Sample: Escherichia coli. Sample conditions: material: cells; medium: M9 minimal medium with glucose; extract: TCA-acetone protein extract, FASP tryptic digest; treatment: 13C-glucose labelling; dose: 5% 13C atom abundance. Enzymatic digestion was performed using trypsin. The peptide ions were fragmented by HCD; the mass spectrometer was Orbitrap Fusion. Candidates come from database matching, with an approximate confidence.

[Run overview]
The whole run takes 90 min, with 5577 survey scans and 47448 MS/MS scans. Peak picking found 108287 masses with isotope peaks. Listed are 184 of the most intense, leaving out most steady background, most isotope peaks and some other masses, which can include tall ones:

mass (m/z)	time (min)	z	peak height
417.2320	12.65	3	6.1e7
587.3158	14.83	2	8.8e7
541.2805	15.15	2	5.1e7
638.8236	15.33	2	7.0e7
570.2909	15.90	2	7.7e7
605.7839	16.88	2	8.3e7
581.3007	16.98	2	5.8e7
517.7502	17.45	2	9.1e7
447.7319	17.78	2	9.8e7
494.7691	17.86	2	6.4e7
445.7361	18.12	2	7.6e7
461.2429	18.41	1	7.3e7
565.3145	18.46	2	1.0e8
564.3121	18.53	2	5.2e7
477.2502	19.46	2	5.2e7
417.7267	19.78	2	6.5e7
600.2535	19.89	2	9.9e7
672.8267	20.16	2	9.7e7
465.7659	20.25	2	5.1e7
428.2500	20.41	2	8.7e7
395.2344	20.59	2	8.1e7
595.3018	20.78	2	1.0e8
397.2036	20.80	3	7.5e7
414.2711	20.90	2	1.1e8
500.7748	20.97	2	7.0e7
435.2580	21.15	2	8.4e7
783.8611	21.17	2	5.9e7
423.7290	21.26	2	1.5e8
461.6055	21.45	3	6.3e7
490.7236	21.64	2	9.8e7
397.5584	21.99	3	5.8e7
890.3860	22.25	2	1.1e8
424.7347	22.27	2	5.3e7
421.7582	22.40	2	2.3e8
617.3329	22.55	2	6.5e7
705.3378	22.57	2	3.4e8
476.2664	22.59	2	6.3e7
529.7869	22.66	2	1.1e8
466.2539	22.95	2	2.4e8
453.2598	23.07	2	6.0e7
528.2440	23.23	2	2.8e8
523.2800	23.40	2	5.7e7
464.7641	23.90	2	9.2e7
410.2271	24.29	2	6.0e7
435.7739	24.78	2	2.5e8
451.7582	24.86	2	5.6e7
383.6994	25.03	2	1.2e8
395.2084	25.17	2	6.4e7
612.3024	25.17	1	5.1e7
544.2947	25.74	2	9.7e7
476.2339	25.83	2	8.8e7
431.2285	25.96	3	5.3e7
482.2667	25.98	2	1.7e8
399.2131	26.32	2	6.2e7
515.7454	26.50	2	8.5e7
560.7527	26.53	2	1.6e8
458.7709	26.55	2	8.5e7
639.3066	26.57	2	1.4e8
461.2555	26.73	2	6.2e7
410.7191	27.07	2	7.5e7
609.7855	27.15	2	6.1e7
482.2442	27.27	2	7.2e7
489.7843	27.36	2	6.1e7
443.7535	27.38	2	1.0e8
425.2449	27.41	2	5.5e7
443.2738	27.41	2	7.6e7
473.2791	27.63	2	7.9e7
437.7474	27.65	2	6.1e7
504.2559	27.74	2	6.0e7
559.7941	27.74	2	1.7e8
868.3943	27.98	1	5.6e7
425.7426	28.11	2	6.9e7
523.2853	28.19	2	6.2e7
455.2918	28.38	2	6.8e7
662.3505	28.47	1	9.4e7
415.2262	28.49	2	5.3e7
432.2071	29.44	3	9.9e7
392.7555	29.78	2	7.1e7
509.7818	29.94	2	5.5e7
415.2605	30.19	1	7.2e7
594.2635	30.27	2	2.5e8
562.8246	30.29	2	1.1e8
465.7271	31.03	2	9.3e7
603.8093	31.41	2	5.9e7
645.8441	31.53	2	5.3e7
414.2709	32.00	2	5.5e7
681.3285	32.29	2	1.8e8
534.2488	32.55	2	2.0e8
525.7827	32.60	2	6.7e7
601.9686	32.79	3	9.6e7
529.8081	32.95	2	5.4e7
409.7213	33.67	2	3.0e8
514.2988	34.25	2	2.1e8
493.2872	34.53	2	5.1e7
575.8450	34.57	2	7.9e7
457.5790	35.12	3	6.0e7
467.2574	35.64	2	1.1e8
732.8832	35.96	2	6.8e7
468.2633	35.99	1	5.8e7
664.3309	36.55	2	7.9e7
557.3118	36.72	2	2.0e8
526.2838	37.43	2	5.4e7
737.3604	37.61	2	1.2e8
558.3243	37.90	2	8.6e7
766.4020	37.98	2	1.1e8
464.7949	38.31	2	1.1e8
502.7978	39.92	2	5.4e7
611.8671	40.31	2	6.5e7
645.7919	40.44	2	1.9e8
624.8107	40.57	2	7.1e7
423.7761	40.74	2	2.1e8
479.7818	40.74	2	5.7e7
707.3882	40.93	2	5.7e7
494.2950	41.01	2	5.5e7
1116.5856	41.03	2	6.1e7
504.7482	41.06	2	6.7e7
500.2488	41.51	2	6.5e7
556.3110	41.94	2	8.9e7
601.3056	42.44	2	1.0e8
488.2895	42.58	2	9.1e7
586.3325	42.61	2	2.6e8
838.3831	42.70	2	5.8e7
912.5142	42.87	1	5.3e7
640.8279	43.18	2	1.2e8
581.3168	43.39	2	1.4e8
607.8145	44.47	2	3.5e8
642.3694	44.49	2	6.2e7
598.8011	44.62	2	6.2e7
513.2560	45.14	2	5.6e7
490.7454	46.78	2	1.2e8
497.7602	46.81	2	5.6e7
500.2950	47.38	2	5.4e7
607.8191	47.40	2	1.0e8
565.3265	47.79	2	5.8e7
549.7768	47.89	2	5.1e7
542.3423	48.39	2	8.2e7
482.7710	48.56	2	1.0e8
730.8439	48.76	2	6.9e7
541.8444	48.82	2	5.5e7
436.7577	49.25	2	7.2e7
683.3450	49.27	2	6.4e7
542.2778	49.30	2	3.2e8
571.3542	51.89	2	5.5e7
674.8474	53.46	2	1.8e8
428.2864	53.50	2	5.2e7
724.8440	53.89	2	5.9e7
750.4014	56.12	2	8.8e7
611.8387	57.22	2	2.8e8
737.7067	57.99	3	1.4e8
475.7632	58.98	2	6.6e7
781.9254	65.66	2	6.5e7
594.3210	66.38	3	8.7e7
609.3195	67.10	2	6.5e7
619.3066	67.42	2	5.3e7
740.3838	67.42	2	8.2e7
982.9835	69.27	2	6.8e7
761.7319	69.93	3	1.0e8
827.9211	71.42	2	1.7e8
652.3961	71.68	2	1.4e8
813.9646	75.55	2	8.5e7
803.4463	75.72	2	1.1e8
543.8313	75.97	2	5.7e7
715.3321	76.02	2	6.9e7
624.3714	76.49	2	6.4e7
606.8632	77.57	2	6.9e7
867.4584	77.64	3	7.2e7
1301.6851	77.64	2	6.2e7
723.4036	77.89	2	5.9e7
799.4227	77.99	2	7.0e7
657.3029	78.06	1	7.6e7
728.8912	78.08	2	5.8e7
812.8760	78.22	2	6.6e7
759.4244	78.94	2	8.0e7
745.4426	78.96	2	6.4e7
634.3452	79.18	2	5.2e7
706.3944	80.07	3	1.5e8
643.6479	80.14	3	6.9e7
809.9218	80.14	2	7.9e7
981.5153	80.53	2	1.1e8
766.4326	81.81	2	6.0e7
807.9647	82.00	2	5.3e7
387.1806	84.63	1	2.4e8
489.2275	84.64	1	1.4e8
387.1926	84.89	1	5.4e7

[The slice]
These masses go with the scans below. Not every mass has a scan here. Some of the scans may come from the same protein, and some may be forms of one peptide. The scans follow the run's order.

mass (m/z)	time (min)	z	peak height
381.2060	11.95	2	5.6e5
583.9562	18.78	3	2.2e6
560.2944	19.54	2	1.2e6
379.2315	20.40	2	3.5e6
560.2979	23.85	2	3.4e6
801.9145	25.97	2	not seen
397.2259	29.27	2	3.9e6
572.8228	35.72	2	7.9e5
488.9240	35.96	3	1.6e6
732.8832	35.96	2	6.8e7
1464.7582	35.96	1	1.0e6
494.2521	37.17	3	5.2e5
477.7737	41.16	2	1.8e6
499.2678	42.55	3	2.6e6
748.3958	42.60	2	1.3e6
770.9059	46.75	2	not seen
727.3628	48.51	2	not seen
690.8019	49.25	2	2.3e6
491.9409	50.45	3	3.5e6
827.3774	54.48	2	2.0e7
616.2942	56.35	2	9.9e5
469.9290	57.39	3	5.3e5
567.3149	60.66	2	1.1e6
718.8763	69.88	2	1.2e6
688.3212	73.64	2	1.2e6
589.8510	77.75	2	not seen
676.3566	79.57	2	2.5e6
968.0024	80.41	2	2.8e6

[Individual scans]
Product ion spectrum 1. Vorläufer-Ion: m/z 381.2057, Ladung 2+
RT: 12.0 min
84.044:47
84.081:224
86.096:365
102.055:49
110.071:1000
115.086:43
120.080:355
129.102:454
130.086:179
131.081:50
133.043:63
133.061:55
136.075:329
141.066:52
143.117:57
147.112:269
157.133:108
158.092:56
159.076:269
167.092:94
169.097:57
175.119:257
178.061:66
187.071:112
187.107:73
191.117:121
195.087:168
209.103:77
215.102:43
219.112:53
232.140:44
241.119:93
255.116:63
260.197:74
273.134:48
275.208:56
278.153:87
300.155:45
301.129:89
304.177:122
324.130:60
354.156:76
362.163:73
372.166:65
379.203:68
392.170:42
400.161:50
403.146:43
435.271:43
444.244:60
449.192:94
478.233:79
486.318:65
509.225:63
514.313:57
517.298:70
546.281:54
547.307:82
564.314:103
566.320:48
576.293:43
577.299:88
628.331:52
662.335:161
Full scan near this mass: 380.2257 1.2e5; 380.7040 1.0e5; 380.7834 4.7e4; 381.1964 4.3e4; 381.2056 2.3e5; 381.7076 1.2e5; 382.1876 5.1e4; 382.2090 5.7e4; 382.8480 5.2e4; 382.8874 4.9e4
Ion assignments: 84.081 imm(K-NH3) | 86.096 imm(L/I) | 129.102 y1-H2O | 130.086 y1-NH3 | 147.112 y1 | 187.107 a2 | 215.102 b2 | 260.197 y2 | 547.307 y5 | 662.335 y6
Assignment: VDADTLK (prob. 0.95)

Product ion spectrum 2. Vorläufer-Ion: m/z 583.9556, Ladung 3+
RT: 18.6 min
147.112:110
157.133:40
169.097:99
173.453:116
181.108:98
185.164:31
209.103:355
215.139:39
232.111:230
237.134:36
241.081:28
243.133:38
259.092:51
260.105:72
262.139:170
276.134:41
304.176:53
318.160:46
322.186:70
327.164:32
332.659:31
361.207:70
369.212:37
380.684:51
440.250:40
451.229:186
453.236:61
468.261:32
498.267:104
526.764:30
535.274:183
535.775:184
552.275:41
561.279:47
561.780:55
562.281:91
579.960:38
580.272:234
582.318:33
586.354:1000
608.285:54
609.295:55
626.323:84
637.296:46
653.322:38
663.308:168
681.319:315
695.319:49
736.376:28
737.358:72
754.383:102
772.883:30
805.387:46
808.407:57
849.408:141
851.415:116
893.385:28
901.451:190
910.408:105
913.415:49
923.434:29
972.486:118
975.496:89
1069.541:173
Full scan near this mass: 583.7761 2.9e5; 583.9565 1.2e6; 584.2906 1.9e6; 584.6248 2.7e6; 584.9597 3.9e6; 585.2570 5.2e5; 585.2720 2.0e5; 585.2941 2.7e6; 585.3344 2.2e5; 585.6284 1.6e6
Ion assignments: 147.112 y1 | 169.097 int. PA | 181.108 y3++ | 209.103 b2 | 215.139 int. LE-CO | 237.134 int. HV | 241.081 int. EE-H2O | 243.133 int. LE | 259.092 int. EE | 262.139 y2 | 276.134 int. FQ | 304.176 b3-H2O | 322.186 b3 | 361.207 y3 | 380.684 b7-H2O++ | 451.229 b4 | 498.267 y4 | 526.764 y9-NH3++ | 535.274 y9++ | 535.775 y9++ isotope | 552.275 a5 | 580.272 b5 | 609.295 y5-NH3 | 626.323 y5 | 653.322 a6 | 663.308 b6-H2O | 681.319 b6 | 736.376 y6-H2O | 737.358 y6-NH3 | 754.383 y6 | 849.408 b8 | 901.451 y7 | 972.486 y8 | 1069.541 y9
Assignment: HALEETPAFQQHVDK (prob. 0.99)

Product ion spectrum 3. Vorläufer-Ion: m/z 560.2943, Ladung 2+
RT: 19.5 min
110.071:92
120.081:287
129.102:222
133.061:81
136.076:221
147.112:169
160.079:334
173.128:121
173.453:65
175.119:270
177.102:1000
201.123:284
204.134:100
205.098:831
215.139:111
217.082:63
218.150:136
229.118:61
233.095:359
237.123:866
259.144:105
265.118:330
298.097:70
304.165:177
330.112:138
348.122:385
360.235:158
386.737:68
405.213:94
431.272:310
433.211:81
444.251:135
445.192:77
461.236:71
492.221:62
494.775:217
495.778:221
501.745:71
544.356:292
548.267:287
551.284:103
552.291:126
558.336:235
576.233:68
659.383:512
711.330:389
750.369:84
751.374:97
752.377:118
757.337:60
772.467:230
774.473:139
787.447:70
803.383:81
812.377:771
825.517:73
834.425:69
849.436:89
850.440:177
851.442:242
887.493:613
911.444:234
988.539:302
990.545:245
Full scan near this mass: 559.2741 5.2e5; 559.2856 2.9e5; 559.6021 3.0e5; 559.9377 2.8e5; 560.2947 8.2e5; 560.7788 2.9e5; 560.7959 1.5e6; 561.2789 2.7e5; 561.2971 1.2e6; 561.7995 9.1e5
Ion assignments: 175.119 y1 | 205.098 a2 | 233.095 b2 | 330.112 b3-H2O | 348.122 b3 | 360.235 y3 | 386.737 y7++ | 431.272 y4 | 444.251 y8++ | 445.192 int. TDLD | 494.775 y9++ | 544.356 y5 | 551.284 precursor-H2O++ | 576.233 b5 | 659.383 y6 | 772.467 y7 | 887.493 y8 | 988.539 y9
Assignment: MTDLDLAGKR (prob. 0.99)

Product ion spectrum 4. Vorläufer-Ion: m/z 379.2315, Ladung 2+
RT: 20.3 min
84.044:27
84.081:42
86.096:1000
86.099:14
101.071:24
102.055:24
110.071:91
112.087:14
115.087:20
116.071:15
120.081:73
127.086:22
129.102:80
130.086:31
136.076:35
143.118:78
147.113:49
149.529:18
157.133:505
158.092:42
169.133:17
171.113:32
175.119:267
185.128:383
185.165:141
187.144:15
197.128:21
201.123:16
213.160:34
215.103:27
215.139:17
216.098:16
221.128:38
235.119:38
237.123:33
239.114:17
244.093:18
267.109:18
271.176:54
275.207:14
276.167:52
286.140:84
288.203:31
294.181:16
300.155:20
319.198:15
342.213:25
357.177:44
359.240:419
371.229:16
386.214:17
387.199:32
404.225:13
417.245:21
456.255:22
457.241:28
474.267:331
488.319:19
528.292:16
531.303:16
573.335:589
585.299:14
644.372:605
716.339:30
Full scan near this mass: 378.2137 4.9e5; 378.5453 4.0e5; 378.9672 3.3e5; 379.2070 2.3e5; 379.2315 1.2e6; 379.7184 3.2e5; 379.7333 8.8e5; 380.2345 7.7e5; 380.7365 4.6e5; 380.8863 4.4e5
Ion assignments: 86.096 imm(L/I) | 112.087 imm(R-NH3) | 143.118 int. AV-CO | 157.133 a2 | 158.092 y1-NH3 | 171.113 int. AV | 175.119 y1 | 185.128 b2 | 215.103 int. VD | 271.176 y2-NH3 | 286.140 int. AVD | 288.203 y2 | 300.155 int. DAI | 342.213 y3-NH3 | 357.177 int. AVDA | 359.240 y3 | 456.255 y4-H2O | 457.241 y4-NH3 | 474.267 y4 | 573.335 y5 | 644.372 y6
Assignment: IAVDAIR (prob. 0.99)

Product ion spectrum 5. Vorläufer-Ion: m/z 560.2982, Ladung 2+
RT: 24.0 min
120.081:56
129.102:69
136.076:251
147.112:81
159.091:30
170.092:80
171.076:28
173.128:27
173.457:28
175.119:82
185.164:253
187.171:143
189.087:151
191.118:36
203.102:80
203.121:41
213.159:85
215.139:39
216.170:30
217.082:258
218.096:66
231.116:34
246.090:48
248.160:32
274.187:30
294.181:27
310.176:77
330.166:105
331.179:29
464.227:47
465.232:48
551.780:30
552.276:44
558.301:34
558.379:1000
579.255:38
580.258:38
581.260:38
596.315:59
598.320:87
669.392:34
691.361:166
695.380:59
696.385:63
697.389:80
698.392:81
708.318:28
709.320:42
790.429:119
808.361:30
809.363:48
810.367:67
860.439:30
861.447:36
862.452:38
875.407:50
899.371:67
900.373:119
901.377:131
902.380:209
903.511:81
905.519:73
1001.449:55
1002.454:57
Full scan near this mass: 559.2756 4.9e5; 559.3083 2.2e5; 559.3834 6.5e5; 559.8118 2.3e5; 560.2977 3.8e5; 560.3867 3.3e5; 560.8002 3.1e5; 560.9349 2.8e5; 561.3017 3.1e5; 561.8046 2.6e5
Ion assignments: 129.102 y1-H2O | 147.112 y1 | 189.087 a2 | 217.082 b2 | 248.160 y2 | 330.166 b3 | 551.780 precursor-NH3++ | 691.361 y6 | 790.429 y7 | 903.511 y8
Assignment: SELVSNELTK (prob. 0.99)

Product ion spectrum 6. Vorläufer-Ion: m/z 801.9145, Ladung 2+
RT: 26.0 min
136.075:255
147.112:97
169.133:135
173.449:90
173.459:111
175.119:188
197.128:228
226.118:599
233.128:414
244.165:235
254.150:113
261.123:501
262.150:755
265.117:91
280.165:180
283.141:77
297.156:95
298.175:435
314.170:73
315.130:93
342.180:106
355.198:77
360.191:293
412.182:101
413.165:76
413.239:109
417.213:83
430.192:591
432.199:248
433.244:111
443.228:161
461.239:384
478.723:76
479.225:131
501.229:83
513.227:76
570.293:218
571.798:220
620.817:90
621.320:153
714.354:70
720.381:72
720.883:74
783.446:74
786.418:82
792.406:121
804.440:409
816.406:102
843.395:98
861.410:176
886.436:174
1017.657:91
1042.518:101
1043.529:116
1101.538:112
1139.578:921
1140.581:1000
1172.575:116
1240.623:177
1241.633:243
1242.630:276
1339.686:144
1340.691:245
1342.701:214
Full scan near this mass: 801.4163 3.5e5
Ion assignments: 136.075 imm(Y) | 175.119 y1 | 233.128 a2 | 254.150 int. PGV | 261.123 b2 | 262.150 y2 | 280.165 int. PVT-H2O | 298.175 int. PVT | 342.180 b3-H2O | 355.198 int. VTPG | 360.191 b3 | 433.244 a4 | 443.228 b4-H2O | 461.239 b4 | 570.293 y11++ | 620.817 y12++ | 621.320 y12++ isotope | 714.354 y6 | 886.436 y8 | 1042.518 y10 | 1043.529 y10 isotope | 1139.578 y11 | 1140.581 y11 isotope | 1240.623 y12 | 1241.633 y12 isotope | 1242.630 y12 2nd isotope | 1339.686 y13 | 1340.691 y13 isotope
Assignment: YPVTPGVATHVTDSR as its M+3 isotope (prob. 0.99)

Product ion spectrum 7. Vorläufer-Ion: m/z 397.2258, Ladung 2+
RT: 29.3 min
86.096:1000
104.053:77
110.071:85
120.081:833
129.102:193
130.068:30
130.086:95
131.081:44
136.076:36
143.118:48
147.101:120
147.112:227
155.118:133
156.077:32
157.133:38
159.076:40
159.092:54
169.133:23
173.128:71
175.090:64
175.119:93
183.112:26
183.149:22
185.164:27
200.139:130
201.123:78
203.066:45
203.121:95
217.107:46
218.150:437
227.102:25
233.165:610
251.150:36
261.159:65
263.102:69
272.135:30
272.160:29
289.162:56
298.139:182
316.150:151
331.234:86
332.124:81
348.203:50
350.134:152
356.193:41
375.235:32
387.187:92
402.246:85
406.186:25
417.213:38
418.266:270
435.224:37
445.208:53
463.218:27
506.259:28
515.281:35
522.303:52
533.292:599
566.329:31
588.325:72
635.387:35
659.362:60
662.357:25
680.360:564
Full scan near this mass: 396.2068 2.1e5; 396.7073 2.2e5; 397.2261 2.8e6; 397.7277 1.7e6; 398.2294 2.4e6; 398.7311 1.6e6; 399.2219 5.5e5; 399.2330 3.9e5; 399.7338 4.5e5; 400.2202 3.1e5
Ion assignments: 86.096 imm(L/I) | 120.081 imm(F) | 129.102 y1-H2O | 130.086 y1-NH3 | 147.112 y1 | 200.139 y2-H2O | 201.123 y2-NH3 | 203.066 int. DS | 218.150 y2 | 233.165 a2 | 261.159 b2 | 263.102 int. FD | 272.160 int. SLA | 298.139 int. DSL-H2O | 316.150 int. DSL | 331.234 y3 | 332.124 int. FDS-H2O | 350.134 int. FDS | 387.187 int. DSLA | 418.266 y4 | 435.224 a4 | 445.208 b4-H2O | 463.218 b4 | 515.281 y5-H2O | 533.292 y5 | 662.357 y6-H2O | 680.360 y6
Assignment: LFDSLAK (prob. 0.99)

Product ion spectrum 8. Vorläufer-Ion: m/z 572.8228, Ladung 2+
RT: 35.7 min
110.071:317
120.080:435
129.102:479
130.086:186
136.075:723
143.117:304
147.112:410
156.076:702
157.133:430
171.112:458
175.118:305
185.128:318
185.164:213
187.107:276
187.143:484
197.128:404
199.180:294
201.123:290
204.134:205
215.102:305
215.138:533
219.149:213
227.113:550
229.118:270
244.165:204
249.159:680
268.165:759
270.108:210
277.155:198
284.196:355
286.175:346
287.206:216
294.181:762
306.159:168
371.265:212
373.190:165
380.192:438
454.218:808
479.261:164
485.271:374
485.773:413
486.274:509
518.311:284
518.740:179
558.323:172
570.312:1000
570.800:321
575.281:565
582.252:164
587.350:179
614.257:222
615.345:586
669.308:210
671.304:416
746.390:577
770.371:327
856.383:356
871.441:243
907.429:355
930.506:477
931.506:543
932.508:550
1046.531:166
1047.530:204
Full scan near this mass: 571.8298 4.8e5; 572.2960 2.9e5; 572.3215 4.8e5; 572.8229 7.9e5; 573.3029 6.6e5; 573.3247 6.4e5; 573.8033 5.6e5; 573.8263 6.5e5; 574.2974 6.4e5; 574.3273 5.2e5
Ion assignments: 129.102 y1-H2O | 130.086 y1-NH3 | 147.112 y1 | 187.107 y2-NH3 | 187.143 a2 | 197.128 b2-H2O | 204.134 y2 | 215.138 b2 | 268.165 b3-H2O | 286.175 b3 | 373.190 int. AIMG | 558.323 y6 | 615.345 y7 | 746.390 y8 | 930.506 y10 | 931.506 y10 isotope | 932.508 y10 2nd isotope
Assignment: ITAIMGPSGIGK (prob. 0.99)

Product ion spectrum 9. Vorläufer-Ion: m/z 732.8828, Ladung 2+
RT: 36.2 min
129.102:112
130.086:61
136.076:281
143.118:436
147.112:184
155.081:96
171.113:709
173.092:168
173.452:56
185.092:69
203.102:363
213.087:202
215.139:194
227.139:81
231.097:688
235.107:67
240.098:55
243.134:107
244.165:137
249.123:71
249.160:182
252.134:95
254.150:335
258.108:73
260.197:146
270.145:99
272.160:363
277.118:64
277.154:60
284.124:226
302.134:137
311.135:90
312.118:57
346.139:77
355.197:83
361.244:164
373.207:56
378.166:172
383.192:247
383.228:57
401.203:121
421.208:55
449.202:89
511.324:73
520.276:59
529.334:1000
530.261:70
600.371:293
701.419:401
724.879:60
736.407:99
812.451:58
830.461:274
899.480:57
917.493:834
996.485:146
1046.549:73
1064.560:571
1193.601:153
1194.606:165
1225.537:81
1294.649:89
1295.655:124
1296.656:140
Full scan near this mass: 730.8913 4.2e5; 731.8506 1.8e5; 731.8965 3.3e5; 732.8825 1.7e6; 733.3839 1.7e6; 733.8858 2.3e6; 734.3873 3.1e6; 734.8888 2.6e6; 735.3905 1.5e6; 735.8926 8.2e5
Ion assignments: 129.102 y1-H2O | 130.086 y1-NH3 | 143.118 a2 | 147.112 y1 | 155.081 int. AT-H2O | 171.113 b2 | 173.092 int. AT | 203.102 int. TE-CO | 213.087 int. TE-H2O | 215.139 int. TL | 231.097 int. TE | 235.107 int. FS | 244.165 a3 | 249.123 int. EF-CO | 252.134 int. TAP-H2O | 254.150 b3-H2O | 260.197 y2 | 270.145 int. TAP | 272.160 b3 | 277.118 int. EF | 284.124 int. ATE-H2O | 302.134 int. ATE | 361.244 y3 | 373.207 a4 | 378.166 int. TEF | 383.192 b4-H2O | 383.228 int. PATL | 401.203 b4 | 449.202 int. ATEF | 511.324 y5-H2O | 529.334 y5 | 530.261 b5-H2O | 600.371 y6 | 701.419 y7 | 812.451 y8-H2O | 830.461 y8 | 899.480 y9-H2O | 917.493 y9 | 1046.549 y10-H2O | 1064.560 y10 | 1193.601 y11 | 1194.606 y11 isotope | 1294.649 y12 | 1295.655 y12 isotope | 1296.656 y12 2nd isotope
Assignment: VATEFSETAPATLK (prob. 0.99)

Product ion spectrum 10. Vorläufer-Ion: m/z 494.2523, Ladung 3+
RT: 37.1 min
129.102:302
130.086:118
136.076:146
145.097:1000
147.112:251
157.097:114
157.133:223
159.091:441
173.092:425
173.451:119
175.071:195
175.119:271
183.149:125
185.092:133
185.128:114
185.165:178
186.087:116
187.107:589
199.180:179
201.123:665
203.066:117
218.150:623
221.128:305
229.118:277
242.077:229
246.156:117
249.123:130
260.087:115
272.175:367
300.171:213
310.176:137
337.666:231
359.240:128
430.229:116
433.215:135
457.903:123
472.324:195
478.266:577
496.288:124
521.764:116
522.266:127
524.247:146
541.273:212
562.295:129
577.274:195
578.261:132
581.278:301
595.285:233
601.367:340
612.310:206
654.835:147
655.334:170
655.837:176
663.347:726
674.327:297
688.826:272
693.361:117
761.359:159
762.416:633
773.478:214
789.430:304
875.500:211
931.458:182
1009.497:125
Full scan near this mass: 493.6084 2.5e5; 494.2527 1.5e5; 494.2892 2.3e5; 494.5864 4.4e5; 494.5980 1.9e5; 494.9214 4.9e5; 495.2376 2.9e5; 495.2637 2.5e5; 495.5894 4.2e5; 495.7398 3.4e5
Ion assignments: 129.102 y1-H2O | 130.086 y1-NH3 | 145.097 a2 | 147.112 y1 | 159.091 imm(W) | 173.092 b2 | 201.123 y2-NH3 | 218.150 y2 | 430.229 y4 | 654.835 y11++ | 655.334 y11++ isotope | 655.837 y11++ 2nd isotope | 1009.497 y9
Assignment: TAWLLEHEAPDAK (prob. 0.90)

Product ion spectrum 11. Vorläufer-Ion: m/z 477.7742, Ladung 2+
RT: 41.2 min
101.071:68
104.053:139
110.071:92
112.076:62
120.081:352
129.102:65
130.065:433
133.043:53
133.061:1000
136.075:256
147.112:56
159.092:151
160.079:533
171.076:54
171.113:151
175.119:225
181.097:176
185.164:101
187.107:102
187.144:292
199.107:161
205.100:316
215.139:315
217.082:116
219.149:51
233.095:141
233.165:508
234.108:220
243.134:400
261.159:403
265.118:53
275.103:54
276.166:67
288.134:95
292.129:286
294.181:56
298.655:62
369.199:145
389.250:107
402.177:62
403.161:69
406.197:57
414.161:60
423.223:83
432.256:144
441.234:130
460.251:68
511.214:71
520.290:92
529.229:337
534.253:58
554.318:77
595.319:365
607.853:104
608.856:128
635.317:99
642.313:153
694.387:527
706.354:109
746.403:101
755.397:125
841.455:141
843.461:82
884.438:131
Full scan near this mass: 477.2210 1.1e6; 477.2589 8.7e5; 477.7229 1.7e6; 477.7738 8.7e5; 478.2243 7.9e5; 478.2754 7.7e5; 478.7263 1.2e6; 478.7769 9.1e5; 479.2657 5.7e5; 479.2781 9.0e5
Ion assignments: 120.081 imm(F) | 136.075 imm(Y) | 175.119 y1 | 233.165 a2 | 261.159 b2 | 432.256 y4 | 595.319 y5 | 694.387 y6 | 841.455 y7
Assignment: IFVYGSLR (prob. 0.99)

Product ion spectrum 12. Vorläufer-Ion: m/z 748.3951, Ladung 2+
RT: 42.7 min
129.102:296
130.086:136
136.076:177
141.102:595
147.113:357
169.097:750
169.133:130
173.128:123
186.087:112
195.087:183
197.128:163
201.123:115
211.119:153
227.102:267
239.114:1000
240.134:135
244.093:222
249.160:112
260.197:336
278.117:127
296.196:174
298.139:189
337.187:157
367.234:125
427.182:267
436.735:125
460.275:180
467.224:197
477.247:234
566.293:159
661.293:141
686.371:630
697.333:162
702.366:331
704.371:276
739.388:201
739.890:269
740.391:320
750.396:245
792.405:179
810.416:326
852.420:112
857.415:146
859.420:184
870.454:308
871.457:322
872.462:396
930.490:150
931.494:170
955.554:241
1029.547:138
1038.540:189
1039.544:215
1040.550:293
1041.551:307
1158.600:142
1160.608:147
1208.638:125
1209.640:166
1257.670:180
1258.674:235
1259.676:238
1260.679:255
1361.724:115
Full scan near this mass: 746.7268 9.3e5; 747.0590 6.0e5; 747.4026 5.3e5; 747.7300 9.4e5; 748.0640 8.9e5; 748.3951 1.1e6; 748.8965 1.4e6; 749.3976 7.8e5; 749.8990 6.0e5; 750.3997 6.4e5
Ion assignments: 129.102 y1-H2O | 130.086 y1-NH3 | 147.113 y1 | 211.119 a2 | 239.114 b2 | 260.197 y2 | 298.139 int. PEA | 427.182 int. PEAE | 460.275 y4 | 467.224 b4 | 566.293 b5 | 686.371 y6 | 697.333 b6 | 739.388 precursor-H2O++ | 739.890 precursor-H2O++ isotope | 740.391 precursor-H2O++ 2nd isotope | 792.405 b7-H2O | 810.416 b7 | 930.490 y8 | 931.494 y8 isotope | 1158.600 y10 | 1257.670 y11 | 1258.674 y11 isotope | 1259.676 y11 2nd isotope | 1260.679 y11 3rd isotope
Assignment: HTVEVMIPEAEIK (prob. 0.99)

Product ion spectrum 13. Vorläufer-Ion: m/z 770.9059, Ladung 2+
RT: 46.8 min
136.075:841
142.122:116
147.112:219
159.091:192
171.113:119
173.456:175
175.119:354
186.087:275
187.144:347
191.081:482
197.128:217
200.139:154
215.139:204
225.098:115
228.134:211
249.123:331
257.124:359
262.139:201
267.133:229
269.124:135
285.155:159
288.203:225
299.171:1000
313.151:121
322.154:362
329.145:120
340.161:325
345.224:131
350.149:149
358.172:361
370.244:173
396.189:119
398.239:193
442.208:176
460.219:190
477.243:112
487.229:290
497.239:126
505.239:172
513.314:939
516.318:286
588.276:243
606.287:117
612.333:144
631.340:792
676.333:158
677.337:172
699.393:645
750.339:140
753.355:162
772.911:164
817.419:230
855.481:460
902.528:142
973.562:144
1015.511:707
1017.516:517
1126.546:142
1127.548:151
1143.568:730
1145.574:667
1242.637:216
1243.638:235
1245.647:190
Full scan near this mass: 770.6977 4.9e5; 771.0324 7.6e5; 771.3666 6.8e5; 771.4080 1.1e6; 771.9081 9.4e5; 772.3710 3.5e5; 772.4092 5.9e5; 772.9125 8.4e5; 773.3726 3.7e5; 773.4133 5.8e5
Ion assignments: 159.091 imm(W) | 171.113 b2 | 175.119 y1 | 285.155 int. GQV | 299.171 b3 | 345.224 y3 | 370.244 a4 | 398.239 b4 | 513.314 y5 | 677.337 y12-NH3++ | 699.393 y6 | 855.481 y8 | 1015.511 y9 | 1126.546 y10-NH3 | 1127.548 y10-NH3 isotope | 1143.568 y10 | 1242.637 y11 | 1243.638 y11 isotope
Assignment: IGQVQC[Carbamidomethyl]GVWPAAVR (prob. 0.99)

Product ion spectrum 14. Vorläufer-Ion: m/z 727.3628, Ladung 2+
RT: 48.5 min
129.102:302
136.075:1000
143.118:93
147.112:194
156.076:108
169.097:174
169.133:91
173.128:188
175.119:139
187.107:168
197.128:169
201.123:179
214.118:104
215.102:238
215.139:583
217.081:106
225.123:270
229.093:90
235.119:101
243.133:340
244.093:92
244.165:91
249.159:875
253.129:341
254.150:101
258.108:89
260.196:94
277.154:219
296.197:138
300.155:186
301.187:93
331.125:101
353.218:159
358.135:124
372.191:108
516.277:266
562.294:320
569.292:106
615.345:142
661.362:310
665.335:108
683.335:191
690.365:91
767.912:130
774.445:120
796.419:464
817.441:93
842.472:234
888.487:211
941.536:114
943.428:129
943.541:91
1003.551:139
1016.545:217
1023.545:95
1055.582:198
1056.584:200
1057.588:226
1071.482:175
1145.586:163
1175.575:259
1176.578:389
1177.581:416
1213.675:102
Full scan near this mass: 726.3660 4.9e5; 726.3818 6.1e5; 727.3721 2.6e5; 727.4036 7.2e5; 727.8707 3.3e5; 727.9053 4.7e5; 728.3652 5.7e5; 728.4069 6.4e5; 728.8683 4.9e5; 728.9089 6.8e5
Ion assignments: 129.102 y1-H2O | 147.112 y1 | 187.107 a2 | 215.102 b2 | 277.154 y2-NH3 | 569.292 y5 | 683.335 y6 | 796.419 y7 | 1023.545 y9
Assignment: VDTDNILNSSTFK (prob. 0.90)

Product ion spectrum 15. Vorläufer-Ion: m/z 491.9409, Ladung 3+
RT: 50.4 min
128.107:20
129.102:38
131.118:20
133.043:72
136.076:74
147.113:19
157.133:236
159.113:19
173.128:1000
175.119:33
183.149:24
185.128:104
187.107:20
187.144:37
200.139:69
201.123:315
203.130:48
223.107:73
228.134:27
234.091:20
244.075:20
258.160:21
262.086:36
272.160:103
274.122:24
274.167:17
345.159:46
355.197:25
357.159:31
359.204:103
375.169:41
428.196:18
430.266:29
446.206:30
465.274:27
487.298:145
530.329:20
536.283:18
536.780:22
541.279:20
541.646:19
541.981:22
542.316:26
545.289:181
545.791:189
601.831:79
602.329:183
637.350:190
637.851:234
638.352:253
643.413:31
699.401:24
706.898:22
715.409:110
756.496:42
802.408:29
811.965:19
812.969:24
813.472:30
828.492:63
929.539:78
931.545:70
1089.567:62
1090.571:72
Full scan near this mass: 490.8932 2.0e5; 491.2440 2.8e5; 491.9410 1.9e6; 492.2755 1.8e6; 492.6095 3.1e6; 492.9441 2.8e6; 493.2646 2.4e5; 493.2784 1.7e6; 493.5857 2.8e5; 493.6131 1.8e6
Ion assignments: 133.043 imm(C(cam)) | 157.133 int. LA-CO | 173.128 a2 | 175.119 y1 | 185.128 int. LA | 201.123 b2 | 234.091 int. C[Carbamidomethyl]T-CO | 244.075 int. C[Carbamidomethyl]T-H2O | 262.086 int. C[Carbamidomethyl]T | 272.160 b3 | 274.122 int. IC[Carbamidomethyl] | 345.159 int. AIC[Carbamidomethyl] | 357.159 int. IC[Carbamidomethyl]T-H2O | 359.204 y3 | 375.169 int. IC[Carbamidomethyl]T | 446.206 int. AIC[Carbamidomethyl]T | 465.274 y8++ | 487.298 y4 | 536.283 y9-H2O++ | 536.780 y9-NH3++ | 545.289 y9++ | 545.791 y9++ isotope | 601.831 y10++ | 602.329 y5 | 637.350 y11++ | 637.851 y11++ isotope | 638.352 y11++ 2nd isotope | 715.409 y6 | 828.492 y7 | 929.539 y8 | 1089.567 y9 | 1090.571 y9 isotope
Assignment: SLAIC[Carbamidomethyl]TLLDKPSR (prob. 0.99)

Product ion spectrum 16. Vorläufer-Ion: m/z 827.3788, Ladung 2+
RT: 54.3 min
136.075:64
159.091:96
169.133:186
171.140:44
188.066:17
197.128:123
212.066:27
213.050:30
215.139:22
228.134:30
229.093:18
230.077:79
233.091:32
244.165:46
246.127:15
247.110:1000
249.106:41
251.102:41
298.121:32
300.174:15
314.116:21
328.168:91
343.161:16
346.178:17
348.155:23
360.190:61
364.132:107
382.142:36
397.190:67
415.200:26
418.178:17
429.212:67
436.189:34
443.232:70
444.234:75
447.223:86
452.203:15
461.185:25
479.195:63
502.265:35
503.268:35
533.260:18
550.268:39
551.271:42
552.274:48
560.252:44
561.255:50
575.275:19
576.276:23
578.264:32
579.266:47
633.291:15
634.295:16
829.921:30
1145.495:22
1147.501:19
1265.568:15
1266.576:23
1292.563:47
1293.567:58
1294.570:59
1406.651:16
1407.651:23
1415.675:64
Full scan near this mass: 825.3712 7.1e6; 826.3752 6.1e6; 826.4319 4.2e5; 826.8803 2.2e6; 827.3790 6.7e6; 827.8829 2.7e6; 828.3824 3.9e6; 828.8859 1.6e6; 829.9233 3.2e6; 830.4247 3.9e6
Ion assignments: no assignments
Assignment: not identified

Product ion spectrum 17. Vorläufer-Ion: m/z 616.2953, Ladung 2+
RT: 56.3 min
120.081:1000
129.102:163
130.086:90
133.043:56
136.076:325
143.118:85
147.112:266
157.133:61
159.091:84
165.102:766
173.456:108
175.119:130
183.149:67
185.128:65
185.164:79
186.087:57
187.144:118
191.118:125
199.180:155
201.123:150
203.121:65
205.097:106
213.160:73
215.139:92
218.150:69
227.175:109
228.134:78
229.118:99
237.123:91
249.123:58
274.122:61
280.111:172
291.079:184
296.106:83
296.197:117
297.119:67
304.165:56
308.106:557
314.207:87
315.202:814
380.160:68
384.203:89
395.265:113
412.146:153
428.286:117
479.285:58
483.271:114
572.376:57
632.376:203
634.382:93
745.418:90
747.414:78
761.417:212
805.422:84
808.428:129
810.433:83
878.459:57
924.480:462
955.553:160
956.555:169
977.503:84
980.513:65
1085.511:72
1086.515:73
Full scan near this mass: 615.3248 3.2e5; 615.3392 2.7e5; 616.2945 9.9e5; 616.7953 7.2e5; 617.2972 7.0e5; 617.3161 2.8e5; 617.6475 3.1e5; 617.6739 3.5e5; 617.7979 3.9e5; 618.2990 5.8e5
Ion assignments: 120.081 imm(F) | 129.102 y1-H2O | 130.086 y1-NH3 | 133.043 imm(C(cam)) | 136.076 imm(Y) | 147.112 y1 | 201.123 y2-NH3 | 205.097 int. GF | 218.150 y2 | 280.111 a2 | 308.106 b2 | 315.202 y3 | 428.286 y4 | 632.376 y6 | 761.417 y7 | 924.480 y8
Assignment: FC[Carbamidomethyl]YEGFLPAK (prob. 0.99)

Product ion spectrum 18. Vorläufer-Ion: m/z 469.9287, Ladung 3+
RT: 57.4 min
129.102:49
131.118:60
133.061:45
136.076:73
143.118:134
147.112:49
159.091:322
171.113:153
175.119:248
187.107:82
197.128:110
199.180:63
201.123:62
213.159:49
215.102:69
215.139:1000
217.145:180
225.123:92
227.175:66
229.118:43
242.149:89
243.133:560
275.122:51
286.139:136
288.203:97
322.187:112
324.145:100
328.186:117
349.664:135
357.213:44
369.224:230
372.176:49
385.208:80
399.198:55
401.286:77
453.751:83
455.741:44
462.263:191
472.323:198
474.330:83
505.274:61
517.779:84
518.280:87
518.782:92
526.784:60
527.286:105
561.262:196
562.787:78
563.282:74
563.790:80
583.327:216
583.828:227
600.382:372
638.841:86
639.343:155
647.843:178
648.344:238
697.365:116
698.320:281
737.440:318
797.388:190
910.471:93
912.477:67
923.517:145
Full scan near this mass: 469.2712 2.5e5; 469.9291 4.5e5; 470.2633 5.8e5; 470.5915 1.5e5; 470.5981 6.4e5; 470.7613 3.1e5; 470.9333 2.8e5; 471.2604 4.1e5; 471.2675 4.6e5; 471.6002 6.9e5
Ion assignments: 159.091 imm(W) | 175.119 y1 | 199.180 int. LL-CO | 215.139 a2 | 225.123 b2-H2O | 227.175 int. LL | 243.133 b2 | 288.203 y2 | 324.145 int. WH | 369.224 y6++ | 372.176 int. ELE | 401.286 y3 | 453.751 y7-NH3++ | 462.263 y7++ | 472.323 y4 | 517.779 y8-H2O++ | 518.280 y8-H2O++ isotope | 518.782 y8-H2O++ 2nd isotope | 526.784 y8++ | 583.327 y9++ | 583.828 y9++ isotope | 600.382 y5 | 638.841 y10-H2O++ | 647.843 y10++ | 648.344 y10++ isotope | 737.440 y6 | 923.517 y7
Assignment: LELEWHQALLR (prob. 0.99)
Likely also present: LGLDVLVHGEAER, 3+, precursor 469.92. Ions: 171.113 b2 | 561.262 y5 | 698.320 y6 | 797.388 y7 | 910.471 y8

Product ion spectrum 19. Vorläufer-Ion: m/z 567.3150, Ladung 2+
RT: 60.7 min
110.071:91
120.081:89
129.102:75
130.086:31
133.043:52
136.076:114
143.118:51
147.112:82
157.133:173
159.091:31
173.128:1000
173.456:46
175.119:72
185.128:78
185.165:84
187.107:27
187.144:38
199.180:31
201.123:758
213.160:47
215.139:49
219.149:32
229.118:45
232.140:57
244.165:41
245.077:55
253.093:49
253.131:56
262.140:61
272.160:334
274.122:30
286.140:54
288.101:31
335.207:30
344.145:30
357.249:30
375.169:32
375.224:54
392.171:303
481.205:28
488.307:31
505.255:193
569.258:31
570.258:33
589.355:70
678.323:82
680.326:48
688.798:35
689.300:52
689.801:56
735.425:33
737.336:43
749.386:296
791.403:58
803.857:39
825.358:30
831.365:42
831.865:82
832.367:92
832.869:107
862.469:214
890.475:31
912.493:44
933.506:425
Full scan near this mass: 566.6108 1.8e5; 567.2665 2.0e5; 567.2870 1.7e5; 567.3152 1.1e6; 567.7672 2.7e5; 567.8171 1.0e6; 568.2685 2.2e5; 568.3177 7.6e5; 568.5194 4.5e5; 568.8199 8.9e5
Relative to scan 15, the neutral mass is about 340.19 Da lighter. Recurring here: that scan's b2 and b3. Moved by the same mass: that scan's y4 to 147.112 (y1 here), y5 to 262.140 (y2 here), y6 to 375.224 (y3 here), y7 to 488.307 (y4 here), y8 to 589.355 (y5 here).
Ion assignments: 129.102 y1-H2O | 130.086 y1-NH3 | 133.043 imm(C(cam)) | 147.112 y1 | 157.133 int. LA-CO | 173.128 a2 | 185.128 int. LA | 187.144 int. TL-CO | 201.123 b2 | 215.139 int. TL | 229.118 int. LD | 244.165 a3 | 262.140 y2 | 272.160 b3 | 274.122 int. IC[Carbamidomethyl] | 375.169 int. IC[Carbamidomethyl]T | 375.224 y3 | 488.307 y4 | 589.355 y5 | 749.386 y6 | 862.469 y7 | 933.506 y8
Assignment: SLAIC[Carbamidomethyl]TLLDK (prob. 0.99)

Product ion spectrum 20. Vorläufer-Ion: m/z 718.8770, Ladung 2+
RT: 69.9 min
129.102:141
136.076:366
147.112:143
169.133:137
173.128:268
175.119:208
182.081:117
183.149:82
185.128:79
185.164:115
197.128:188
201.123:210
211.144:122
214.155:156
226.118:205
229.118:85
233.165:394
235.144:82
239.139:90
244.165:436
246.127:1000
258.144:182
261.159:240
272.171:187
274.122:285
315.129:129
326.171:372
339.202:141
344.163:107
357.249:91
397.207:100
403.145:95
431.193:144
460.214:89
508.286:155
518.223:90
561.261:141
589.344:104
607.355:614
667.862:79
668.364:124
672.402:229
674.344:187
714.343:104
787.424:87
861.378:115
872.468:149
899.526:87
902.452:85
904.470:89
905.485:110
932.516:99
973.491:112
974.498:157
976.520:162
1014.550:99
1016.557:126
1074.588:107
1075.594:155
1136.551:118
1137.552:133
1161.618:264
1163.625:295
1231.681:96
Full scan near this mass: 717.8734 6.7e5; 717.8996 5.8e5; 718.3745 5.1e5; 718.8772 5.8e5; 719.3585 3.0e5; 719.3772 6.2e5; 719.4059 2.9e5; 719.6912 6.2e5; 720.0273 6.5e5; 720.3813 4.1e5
Ion assignments: 175.119 y1 | 246.127 a2 | 272.171 y2 | 274.122 b2 | 672.402 y6 | 899.526 y8 | 1014.550 y9 | 1161.618 y10
Assignment: C[Carbamidomethyl]IFDNISLTVPR as its M+2 isotope (prob. 0.99)

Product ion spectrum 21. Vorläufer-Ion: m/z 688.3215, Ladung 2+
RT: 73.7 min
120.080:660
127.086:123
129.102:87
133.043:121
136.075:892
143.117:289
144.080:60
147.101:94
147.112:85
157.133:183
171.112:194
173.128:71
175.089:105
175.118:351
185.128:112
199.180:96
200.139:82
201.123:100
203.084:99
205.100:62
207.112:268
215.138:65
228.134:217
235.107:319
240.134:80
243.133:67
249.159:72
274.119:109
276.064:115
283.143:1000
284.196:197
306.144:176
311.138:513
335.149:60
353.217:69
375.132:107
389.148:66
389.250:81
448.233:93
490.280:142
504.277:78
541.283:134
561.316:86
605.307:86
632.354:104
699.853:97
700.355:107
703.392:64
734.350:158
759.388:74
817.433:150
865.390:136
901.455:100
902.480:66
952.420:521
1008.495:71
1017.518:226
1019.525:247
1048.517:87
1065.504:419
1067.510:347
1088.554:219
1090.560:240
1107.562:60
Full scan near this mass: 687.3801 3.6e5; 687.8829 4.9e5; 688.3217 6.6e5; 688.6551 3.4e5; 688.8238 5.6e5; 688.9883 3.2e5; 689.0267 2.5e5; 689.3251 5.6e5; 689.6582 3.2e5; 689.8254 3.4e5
Ion assignments: 120.080 imm(F) | 136.075 imm(Y) | 157.133 int. AL-CO | 173.128 int. LS-CO | 175.118 y1 | 185.128 int. AL | 201.123 int. LS | 283.143 a2 | 311.138 b2 | 490.280 y4 | 605.307 y5 | 734.350 y6 | 865.390 y7 | 952.420 y8 | 1065.504 y9
Assignment: FYLSMEDALMR (prob. 0.99)

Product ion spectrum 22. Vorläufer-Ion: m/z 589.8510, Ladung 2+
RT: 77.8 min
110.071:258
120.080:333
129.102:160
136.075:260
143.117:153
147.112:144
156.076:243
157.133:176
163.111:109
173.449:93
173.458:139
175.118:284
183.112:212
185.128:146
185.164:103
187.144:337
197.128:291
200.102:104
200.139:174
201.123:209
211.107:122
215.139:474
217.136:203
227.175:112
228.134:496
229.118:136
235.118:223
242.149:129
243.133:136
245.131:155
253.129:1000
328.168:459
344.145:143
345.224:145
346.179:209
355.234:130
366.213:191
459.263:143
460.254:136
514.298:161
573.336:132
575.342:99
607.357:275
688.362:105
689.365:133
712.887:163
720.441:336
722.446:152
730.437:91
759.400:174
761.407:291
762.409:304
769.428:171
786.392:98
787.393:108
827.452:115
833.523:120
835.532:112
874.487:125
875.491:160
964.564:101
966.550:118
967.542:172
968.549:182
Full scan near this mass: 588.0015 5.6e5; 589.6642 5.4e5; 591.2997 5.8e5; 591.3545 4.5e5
Ion assignments: 110.071 imm(H) | 156.076 y1 | 187.144 a2 | 197.128 b2-H2O | 215.139 b2 | 235.118 y2-H2O | 253.129 y2 | 328.168 b3-H2O | 346.179 b3 | 355.234 int. LLQ | 366.213 y3 | 459.263 b4 | 607.357 y5 | 720.441 y6 | 833.523 y7 | 964.564 y8
Assignment: LTMLLLQLPH (prob. 0.99)

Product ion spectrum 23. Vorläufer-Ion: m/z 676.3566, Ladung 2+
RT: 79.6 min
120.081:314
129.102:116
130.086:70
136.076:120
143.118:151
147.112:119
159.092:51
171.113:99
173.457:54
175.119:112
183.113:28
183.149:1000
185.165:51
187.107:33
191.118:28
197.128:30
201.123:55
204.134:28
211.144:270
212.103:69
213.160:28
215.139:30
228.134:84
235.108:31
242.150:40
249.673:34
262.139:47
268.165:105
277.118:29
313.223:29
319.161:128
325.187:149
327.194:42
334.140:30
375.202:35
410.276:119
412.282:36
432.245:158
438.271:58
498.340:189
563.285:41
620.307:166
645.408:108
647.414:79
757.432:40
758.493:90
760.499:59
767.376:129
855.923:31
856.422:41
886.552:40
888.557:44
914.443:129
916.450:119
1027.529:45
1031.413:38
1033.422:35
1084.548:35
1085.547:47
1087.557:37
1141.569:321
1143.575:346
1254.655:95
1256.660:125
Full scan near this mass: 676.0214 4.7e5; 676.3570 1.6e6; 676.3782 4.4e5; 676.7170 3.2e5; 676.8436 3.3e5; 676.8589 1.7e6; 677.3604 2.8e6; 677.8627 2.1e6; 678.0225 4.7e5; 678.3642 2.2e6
Ion assignments: 120.081 imm(F) | 129.102 y1-H2O | 130.086 y1-NH3 | 143.118 int. LG-CO | 147.112 y1 | 171.113 int. LG | 183.149 a2 | 211.144 b2 | 228.134 int. LGG | 262.139 y2 | 268.165 b3 | 319.161 y3 | 325.187 b4 | 375.202 int. GGLF | 410.276 a5 | 432.245 y4 | 438.271 b5 | 563.285 y5 | 620.307 y6 | 767.376 y7 | 914.443 y8 | 1027.529 y9 | 1084.548 y10 | 1085.547 y10 isotope | 1141.569 y11 | 1254.655 y12
Assignment: PLGGLFFGMLGDK (prob. 0.99)

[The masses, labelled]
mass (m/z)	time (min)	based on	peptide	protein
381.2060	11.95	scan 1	VDADTLK	asnA
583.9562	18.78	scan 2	HALEETPAFQQHVDK	proP
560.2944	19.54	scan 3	MTDLDLAGKR	pgk
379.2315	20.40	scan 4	IAVDAIR	aroH
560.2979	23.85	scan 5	SELVSNELTK	secA
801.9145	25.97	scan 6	YPVTPGVATHVTDSR as its M+3 isotope	aroH
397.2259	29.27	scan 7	LFDSLAK	metB
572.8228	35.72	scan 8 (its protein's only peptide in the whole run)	ITAIMGPSGIGK	mlaF (rests on one peptide)
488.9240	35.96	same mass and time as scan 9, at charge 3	VATEFSETAPATLK	pgk
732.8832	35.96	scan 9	VATEFSETAPATLK	pgk
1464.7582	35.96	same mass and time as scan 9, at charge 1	VATEFSETAPATLK	pgk
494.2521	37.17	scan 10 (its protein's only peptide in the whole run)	TAWLLEHEAPDAK	murI (rests on one peptide)
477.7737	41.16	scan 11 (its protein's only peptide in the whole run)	IFVYGSLR	ytfP (rests on one peptide)
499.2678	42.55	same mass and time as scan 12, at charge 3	HTVEVMIPEAEIK	hpt
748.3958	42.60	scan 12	HTVEVMIPEAEIK	hpt
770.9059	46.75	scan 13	IGQVQC[Carbamidomethyl]GVWPAAVR	asnA
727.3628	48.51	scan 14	VDTDNILNSSTFK	dcuA
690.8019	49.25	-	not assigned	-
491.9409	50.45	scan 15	SLAIC[Carbamidomethyl]TLLDKPSR	hpt
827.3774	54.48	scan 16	not assigned	-
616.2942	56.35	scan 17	FC[Carbamidomethyl]YEGFLPAK	rsmI
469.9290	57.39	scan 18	LELEWHQALLR	asnA
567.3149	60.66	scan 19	SLAIC[Carbamidomethyl]TLLDK	hpt
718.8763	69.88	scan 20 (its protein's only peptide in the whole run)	C[Carbamidomethyl]IFDNISLTVPR as its M+2 isotope	mlaF (rests on one peptide)
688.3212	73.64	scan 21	FYLSMEDALMR	secA
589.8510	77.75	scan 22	LTMLLLQLPH	asnA
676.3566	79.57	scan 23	PLGGLFFGMLGDK	proP
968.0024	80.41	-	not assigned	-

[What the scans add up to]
- Scans 1, 13, 18 and 22: 4 peptides of Aspartate--ammonia ligase (asnA, P00963). These scans cover residues 256-262, 274-284 and 300-323 of its 330 residues.
- Scans 2 and 23: 2 peptides of Proline/betaine transporter (proP, P0C0L8). These scans cover residues 80-92 and 219-233 of its 500 residues.
- Scans 3 and 9: 2 peptides of Phosphoglycerate kinase (pgk, P0A799). These scans cover residues 6-15 and 259-272 of its 387 residues.
- Scans 4 and 6: 2 peptides of Phospho-2-dehydro-3-deoxyheptonate aldolase, Trp-sensitive (aroH, Q8X5W4). These scans cover residues 25-39 and 194-200 of its 348 residues.
- Scans 5 and 21: 2 peptides of Protein translocase subunit SecA (secA, Q8X996). These scans cover residues 462-471 and 586-596 of its 901 residues.
- Scans 8 and 20: 2 peptides of Intermembrane phospholipid transport system ATP-binding protein MlaF (mlaF, P63388). These scans cover residues 22-33 and 36-47 of its 269 residues.
- Scans 12, 15 and 19: 3 peptides of Hypoxanthine phosphoribosyltransferase (hpt, P0A9M2). These scans cover residues 3-15 and 122-134 of its 178 residues.